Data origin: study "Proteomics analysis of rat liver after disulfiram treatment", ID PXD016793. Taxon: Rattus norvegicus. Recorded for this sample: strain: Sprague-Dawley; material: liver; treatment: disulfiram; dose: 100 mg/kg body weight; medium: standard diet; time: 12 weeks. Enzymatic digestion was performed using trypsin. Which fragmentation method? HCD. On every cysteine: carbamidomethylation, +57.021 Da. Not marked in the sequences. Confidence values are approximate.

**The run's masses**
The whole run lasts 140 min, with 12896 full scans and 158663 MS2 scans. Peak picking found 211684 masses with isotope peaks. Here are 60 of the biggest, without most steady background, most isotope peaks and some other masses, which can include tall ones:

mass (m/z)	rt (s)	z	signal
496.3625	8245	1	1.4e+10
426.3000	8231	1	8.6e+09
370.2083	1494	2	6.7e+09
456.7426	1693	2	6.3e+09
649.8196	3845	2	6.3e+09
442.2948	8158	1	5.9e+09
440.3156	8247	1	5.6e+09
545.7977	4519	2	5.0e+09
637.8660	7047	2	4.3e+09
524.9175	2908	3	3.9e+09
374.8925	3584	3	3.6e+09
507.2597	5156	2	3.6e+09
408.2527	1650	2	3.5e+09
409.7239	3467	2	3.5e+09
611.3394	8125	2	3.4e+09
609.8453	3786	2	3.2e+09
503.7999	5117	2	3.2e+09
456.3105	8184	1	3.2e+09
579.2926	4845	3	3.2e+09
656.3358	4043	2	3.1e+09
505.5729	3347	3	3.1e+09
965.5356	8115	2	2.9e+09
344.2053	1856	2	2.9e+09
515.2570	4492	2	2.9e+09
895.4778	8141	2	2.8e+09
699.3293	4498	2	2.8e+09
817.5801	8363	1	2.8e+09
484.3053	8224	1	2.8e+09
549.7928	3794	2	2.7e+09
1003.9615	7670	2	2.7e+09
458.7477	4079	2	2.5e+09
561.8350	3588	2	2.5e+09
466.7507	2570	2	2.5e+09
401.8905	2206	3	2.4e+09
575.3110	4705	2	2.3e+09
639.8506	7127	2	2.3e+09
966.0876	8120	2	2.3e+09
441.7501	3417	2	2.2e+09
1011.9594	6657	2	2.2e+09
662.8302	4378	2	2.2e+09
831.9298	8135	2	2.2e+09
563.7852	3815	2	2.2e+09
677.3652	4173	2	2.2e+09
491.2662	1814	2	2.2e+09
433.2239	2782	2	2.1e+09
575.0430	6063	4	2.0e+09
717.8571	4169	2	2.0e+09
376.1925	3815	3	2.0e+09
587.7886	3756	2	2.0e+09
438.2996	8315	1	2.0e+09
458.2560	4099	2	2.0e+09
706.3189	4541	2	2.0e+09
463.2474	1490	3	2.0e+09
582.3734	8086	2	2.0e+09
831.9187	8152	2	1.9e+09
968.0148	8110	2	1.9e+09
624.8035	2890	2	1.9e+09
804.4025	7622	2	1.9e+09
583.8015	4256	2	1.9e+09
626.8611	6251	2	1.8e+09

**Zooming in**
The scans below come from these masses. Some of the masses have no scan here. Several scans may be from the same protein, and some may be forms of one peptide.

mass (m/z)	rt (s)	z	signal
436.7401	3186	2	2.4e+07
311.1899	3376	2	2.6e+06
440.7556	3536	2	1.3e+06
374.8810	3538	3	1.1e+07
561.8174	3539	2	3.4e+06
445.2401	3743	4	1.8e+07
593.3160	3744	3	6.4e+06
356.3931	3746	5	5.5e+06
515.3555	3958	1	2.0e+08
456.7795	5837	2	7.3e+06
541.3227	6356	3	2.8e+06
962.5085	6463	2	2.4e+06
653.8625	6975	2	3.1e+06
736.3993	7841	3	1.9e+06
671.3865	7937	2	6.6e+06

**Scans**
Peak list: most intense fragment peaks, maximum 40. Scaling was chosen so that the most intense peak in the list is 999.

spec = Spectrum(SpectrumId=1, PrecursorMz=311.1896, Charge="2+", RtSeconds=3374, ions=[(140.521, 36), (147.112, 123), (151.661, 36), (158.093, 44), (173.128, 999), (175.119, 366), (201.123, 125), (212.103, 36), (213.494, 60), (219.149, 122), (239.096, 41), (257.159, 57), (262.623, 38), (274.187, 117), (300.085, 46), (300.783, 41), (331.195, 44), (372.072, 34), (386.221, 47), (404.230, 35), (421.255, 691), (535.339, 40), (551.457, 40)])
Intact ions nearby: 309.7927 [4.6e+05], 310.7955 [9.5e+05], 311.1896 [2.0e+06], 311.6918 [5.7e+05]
Annotated peaks: nothing assigned
Candidate peptides: no reliable match

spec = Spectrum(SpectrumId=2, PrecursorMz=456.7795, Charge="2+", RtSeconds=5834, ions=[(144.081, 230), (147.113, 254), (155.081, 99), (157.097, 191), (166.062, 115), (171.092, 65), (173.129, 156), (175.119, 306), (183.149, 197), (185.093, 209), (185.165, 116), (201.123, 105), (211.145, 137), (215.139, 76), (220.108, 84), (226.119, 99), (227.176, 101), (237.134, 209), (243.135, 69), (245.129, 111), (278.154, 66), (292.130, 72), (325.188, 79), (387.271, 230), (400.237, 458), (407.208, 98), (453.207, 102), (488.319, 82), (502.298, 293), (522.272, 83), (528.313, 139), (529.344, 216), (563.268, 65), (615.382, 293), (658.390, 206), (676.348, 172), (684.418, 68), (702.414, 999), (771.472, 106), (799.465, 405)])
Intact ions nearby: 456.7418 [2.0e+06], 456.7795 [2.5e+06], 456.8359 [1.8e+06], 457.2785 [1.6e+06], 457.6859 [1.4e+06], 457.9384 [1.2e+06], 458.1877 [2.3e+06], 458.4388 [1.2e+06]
Annotated peaks: y1 +R (175.119) | y3 +LV (387.271) | y4 +D (502.298) | y5 +I (615.382) | y6 +S (702.414) | y7 +P (799.465) | y7(2+) (400.237) | b2 +LP (211.145) | a2 (183.149) | internal PS-CO (157.097) | internal SI-CO (173.129) | internal PS (185.093) | internal SI (201.123)
Candidate peptides:
#1 LPSIDLVR (prob. 99%)

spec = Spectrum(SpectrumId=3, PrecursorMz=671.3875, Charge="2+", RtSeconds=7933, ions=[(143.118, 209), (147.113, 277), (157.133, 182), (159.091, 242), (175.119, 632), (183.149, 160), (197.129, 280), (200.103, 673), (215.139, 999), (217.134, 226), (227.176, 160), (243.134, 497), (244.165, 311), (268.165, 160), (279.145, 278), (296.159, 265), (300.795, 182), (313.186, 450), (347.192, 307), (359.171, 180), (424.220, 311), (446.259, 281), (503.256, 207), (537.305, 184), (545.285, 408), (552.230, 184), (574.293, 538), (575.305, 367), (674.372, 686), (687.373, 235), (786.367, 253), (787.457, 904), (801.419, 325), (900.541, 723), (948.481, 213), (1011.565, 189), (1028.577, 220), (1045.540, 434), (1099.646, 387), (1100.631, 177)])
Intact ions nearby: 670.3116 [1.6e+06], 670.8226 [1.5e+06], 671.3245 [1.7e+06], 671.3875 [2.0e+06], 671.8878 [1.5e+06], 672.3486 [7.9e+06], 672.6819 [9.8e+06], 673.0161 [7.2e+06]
Annotated peaks: y1 +K (147.113) | y3 +AE (347.192) | y4 +V (446.259) | y5 +E (575.305) | y6 +V (674.372) | y7 +L (787.457) | y8 +L (900.541) | y10 +AQ (1099.646) | b2 +EL (243.134) | y9-NH3 (1011.565) | b3-H2O (296.159) | b4-H2O (424.220) | b5-H2O (537.305) | a2 (215.139) | internal AQ (200.103) | internal LL (227.176) | internal LAQ (313.186)
Candidate peptides:
#1 ELAQLLVEVAEK (prob. 99%)
Probably mixed in: IAPLEEGM(ox)LPFNLAEAQR/3 at m/z 672.35, with y1 (175.119) | y4 (503.256) | y5 (574.293) | y7 (801.419) | y9 (1045.540)

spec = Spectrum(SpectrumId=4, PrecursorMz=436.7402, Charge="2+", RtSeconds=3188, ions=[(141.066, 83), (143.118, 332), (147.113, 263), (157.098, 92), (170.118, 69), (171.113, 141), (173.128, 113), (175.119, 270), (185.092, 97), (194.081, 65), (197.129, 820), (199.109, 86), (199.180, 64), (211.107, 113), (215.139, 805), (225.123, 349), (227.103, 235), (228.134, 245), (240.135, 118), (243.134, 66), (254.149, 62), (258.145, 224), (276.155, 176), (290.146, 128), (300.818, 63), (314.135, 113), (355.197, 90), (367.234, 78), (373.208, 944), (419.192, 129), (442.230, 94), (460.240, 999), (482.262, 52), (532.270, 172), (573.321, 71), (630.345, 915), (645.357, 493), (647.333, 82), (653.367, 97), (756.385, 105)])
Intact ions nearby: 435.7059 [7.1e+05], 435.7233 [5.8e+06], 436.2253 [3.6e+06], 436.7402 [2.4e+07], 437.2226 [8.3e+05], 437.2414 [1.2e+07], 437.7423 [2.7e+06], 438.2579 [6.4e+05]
Annotated peaks: y1 +K (147.113) | y2 +E (276.155) | y3 +P (373.208) | y4 +S (460.240) | y5 +L (573.321) | y6 +G (630.345) | b2 +EL (243.134) | y2-H2O (258.145) | y3-H2O (355.197) | y4-H2O (442.230) | b2-H2O (225.123) | b5-H2O (482.262) | a2 (215.139) | internal LG-CO (143.118) | internal SP-CO (157.098) | internal LG (171.113) | internal SP (185.092) | internal PE-CO (199.109) | internal PE (227.103) | internal SPE (314.135)
Candidate peptides:
#1 ELGLSPEK (prob. 99%)

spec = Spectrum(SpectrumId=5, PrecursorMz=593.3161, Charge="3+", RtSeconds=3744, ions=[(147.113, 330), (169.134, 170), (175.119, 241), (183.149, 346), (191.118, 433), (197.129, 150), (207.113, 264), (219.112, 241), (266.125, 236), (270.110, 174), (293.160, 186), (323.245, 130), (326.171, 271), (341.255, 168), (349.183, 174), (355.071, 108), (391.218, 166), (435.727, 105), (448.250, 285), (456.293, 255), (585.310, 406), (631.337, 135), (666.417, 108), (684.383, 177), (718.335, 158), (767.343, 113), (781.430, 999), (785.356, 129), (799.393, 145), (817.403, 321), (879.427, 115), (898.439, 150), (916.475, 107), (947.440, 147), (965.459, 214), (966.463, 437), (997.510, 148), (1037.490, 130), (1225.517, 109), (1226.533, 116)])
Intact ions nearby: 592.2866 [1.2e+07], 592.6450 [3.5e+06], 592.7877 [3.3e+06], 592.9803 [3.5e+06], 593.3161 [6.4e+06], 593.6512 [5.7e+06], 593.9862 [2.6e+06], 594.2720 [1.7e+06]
Annotated peaks: y1 +R (175.119) | y3 +SS (349.183) | y4 +V (448.250) | y5 +H (585.310) | y5(2+) (293.160) | y6 +V (684.383) | y7 +P (781.430) | y7(2+) (391.218) | b3 +AGH (266.125) | b7 (785.356) | b8 +I (898.439) | b9 +V (997.510) | b7-H2O (767.343)
Candidate peptides:
#1 AGHFDKEIVPVHVSSR (prob. 99%)

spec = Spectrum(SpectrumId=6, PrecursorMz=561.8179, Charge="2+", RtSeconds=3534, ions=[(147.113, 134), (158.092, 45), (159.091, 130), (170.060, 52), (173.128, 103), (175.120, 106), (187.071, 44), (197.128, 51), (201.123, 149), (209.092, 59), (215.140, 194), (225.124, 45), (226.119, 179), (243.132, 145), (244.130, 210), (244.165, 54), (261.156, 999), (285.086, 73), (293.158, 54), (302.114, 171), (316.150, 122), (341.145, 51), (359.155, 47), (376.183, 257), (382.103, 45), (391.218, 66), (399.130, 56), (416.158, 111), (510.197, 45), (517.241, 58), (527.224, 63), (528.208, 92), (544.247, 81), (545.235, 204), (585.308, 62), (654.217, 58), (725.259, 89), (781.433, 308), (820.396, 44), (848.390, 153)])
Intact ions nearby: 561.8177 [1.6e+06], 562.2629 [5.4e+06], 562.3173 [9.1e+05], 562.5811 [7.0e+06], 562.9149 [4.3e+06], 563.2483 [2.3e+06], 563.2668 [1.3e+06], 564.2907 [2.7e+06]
Against scan 5, this peptide measures about 655.31 Da lighter. Shared peaks include that scan's y1, y5, y5(2+), y7 and y7(2+). Moved by the same mass: scan 5's b8 to 243.132 (b2 here).
Annotated peaks: y1 +R (175.120) | y5 (585.308) | y5(2+) (293.158) | y7 +PV (781.433) | y7(2+) (391.218) | b2 +EI (243.132) | y1-NH3 (158.092) | b2-H2O (225.124) | a2 (215.140)
Candidate peptides:
#1 EIVPVHVSSR (prob. 90%)

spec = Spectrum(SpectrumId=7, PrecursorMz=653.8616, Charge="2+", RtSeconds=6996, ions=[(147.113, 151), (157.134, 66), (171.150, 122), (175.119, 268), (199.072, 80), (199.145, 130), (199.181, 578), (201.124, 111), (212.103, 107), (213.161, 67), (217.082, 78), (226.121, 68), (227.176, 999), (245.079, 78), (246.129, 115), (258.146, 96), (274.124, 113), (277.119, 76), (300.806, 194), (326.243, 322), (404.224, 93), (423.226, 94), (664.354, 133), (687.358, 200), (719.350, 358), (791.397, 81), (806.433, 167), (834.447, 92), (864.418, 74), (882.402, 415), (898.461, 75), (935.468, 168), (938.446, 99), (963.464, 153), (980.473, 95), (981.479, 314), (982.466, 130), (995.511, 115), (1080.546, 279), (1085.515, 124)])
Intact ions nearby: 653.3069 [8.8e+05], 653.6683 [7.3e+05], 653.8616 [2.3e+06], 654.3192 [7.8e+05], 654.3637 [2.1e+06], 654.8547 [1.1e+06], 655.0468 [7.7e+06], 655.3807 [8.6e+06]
Annotated peaks: nothing assigned
Candidate peptides: unassigned

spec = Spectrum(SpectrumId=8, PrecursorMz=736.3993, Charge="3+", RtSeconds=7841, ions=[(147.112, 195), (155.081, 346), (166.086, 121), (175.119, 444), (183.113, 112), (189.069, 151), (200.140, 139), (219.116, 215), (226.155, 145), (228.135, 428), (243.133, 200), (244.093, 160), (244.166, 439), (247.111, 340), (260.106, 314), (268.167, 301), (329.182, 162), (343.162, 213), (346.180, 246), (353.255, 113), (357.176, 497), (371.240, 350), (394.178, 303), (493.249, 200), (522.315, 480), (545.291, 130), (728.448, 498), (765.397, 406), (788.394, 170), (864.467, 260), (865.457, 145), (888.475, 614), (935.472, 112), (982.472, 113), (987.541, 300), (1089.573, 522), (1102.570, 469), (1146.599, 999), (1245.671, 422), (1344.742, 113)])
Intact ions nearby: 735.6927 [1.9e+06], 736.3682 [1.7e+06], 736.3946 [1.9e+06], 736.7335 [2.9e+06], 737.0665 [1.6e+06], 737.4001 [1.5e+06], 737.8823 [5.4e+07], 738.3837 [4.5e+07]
Annotated peaks: y1 +R (175.119) | y4 +PHI (522.315) | y6 +NE (765.397) | y7 +V (864.467) | y9 +PQ (1089.573) | y9(2+) (545.291) | y10 +G (1146.599) | y11 +V (1245.671) | y12 +V (1344.742) | b3 +GGI (228.135) | b4 +E (357.176) | a3 (200.140) | a4 (329.182) | internal GP (155.081) | internal VM(ox)-CO (219.116) | internal IE (243.133) | internal NE (244.093) | internal VM(ox) (247.111) | internal VNE (343.162) | internal VM(ox)V (346.180) | internal FVM(ox) (394.178) | internal FVM(ox)V (493.249)
Candidate peptides:
#1 GGIEIFVM(ox)VVGPQVNEPHIR (prob. 90%)

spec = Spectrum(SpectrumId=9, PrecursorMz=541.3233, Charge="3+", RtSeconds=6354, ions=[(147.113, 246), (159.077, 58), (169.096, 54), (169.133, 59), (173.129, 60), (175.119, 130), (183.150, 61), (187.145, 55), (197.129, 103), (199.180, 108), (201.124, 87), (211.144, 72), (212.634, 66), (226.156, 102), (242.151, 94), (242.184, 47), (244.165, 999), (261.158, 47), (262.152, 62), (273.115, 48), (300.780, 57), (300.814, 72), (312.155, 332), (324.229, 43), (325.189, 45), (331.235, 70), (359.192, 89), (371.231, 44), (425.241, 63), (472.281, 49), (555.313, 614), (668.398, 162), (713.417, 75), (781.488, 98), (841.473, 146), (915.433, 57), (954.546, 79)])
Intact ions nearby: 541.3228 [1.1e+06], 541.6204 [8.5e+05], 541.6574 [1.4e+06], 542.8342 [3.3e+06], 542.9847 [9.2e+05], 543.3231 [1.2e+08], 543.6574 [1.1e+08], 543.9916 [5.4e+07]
Annotated peaks: y1 +K (147.113) | y2 +P (244.165) | y3 +D (359.192) | y5 +PV (555.313) | y6 +L (668.398) | y7 +L (781.488) | b2 +LK (242.184) | b3 +E (371.231) | b4 +T (472.281) | b6 +LQ (713.417) | b7 +Q (841.473) | b8 +L (954.546) | y2-H2O (226.156) | internal PV-CO (169.133) | internal LP-CO (183.150) | internal PV (197.129) | internal LP (211.144) | internal LQ (242.151) | internal PVD (312.155) | internal LLP (324.229) | internal LPVD (425.241)
Candidate peptides:
#1 LKETLQQLLPVDPK (prob. 99%)

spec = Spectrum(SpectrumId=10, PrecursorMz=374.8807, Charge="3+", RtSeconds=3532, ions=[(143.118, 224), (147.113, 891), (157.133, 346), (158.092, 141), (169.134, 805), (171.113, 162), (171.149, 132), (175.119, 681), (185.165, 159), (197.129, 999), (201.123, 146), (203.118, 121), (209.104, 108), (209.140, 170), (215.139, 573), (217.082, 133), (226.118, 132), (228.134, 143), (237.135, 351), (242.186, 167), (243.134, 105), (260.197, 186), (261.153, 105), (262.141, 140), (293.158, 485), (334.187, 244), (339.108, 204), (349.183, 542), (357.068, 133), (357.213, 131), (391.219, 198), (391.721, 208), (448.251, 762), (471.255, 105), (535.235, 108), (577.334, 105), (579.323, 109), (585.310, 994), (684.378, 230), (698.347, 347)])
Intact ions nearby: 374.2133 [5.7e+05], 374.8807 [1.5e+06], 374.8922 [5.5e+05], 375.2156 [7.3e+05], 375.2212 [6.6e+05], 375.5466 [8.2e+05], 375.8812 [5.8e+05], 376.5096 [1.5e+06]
Same neutral mass as scan 6, at another charge and at about the same time. Recurring here: scan 6's b2, y1, y5, y5(2+) and y7(2+).
Annotated peaks: y1 +R (175.119) | y3 +SS (349.183) | y4 +V (448.251) | y5 +H (585.310) | y5(2+) (293.158) | y6 +V (684.378) | y7(2+) +P (391.219) | b2 +EI (243.134) | y1-NH3 (158.092) | a2 (215.139) | internal PVH (334.187)
Candidate peptides:
#1 EIVPVHVSSR (prob. 99%)

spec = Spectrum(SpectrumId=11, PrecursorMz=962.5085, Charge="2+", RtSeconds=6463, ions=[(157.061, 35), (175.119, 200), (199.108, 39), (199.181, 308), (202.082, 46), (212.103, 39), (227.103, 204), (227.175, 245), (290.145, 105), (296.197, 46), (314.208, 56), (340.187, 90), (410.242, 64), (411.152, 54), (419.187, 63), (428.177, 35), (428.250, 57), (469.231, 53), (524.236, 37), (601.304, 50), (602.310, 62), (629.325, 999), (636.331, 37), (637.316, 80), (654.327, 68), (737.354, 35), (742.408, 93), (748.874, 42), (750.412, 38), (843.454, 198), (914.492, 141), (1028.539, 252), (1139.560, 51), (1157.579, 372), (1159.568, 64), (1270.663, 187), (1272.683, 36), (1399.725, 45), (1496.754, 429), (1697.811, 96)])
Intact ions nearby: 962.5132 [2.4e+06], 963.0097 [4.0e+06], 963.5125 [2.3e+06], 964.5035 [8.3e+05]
Annotated peaks: y1 +R (175.119) | y2 +D (290.145) | y3 +E (419.187) | y5 +PI (629.325) | y6 +I (742.408) | y7 +T (843.454) | y8 +A (914.492) | y9 +N (1028.539) | y10 +E (1157.579) | y11 +I (1270.663) | y13 +PE (1496.754) | b2 +LI (227.175) | b3 +S (314.208) | b4 +N (428.250) | y10-H2O (1139.560) | b3-H2O (296.197) | b4-H2O (410.242) | b6-H2O (636.331) | b6-NH3 (637.316) | a2 (199.181) | internal PE-CO (199.108) | internal SN (202.082) | internal NP (212.103) | internal PE (227.103) | internal PEI (340.187) | internal SNPE (428.177) | internal PEIE (469.231)
Candidate peptides:
#1 LISNPEIENATIPIEDR (prob. 99%)

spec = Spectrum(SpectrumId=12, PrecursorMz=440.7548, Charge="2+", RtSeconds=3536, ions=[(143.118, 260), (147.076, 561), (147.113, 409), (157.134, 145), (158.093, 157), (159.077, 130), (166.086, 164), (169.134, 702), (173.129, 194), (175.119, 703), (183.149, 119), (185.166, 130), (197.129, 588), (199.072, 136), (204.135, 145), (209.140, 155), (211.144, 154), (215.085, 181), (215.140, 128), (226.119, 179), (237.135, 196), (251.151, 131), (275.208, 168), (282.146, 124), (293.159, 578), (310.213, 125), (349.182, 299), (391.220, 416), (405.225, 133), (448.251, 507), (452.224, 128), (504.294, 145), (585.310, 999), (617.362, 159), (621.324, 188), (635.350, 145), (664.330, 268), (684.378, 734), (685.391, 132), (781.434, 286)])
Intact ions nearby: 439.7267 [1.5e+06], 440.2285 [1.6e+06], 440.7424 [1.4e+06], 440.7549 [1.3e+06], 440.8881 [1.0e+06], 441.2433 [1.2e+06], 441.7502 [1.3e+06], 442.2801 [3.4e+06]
Relative to scan 10, the neutral mass is about 242.13 Da lighter. Shared peaks include scan 10's y1, y3, y4, y5, y5(2+), y6 and y7(2+).
Annotated peaks: y1 +R (175.119) | y3 +SS (349.182) | y4 +V (448.251) | y5 +H (585.310) | y5(2+) (293.159) | y6 +V (684.378) | y7 +P (781.434) | y7(2+) (391.220) | b2 +VP (197.129) | y1-NH3 (158.093) | a2 (169.134) | internal VH-CO (209.140) | internal VH (237.135)
Candidate peptides:
#1 VPVHVSSR (prob. 99%)

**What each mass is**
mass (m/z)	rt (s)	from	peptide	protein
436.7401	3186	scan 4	ELGLSPEK	Acat2
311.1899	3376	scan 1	not assigned	-
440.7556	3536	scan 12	VPVHVSSR	Acat2
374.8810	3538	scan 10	EIVPVHVSSR	Acat2
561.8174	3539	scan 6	EIVPVHVSSR	Acat2
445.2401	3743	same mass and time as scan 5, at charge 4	AGHFDKEIVPVHVSSR	Acat2
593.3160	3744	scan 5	AGHFDKEIVPVHVSSR	Acat2
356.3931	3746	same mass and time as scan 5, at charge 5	AGHFDKEIVPVHVSSR	Acat2
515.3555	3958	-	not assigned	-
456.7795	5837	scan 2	LPSIDLVR	Apon
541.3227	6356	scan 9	LKETLQQLLPVDPK	Ttgn1
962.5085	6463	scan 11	LISNPEIENATIPIEDR	Apon
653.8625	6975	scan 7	not assigned	-
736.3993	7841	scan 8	GGIEIFVM(ox)VVGPQVNEPHIR	Col6a1
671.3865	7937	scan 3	ELAQLLVEVAEK	Apon

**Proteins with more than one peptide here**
- Scans 2, 3 and 11: 3 peptides of Apolipoprotein N (Apon, A6KSB3). These scans cover residues 164-183 and 211-227 of its 255 residues.
- Scans 4, 5, 6, 10 and 12: 4 peptides of Acetyl-CoA acetyltransferase, cytosolic (Acat2, Q5XI22). These scans cover residues 195-210 and 334-341 of its 397 residues.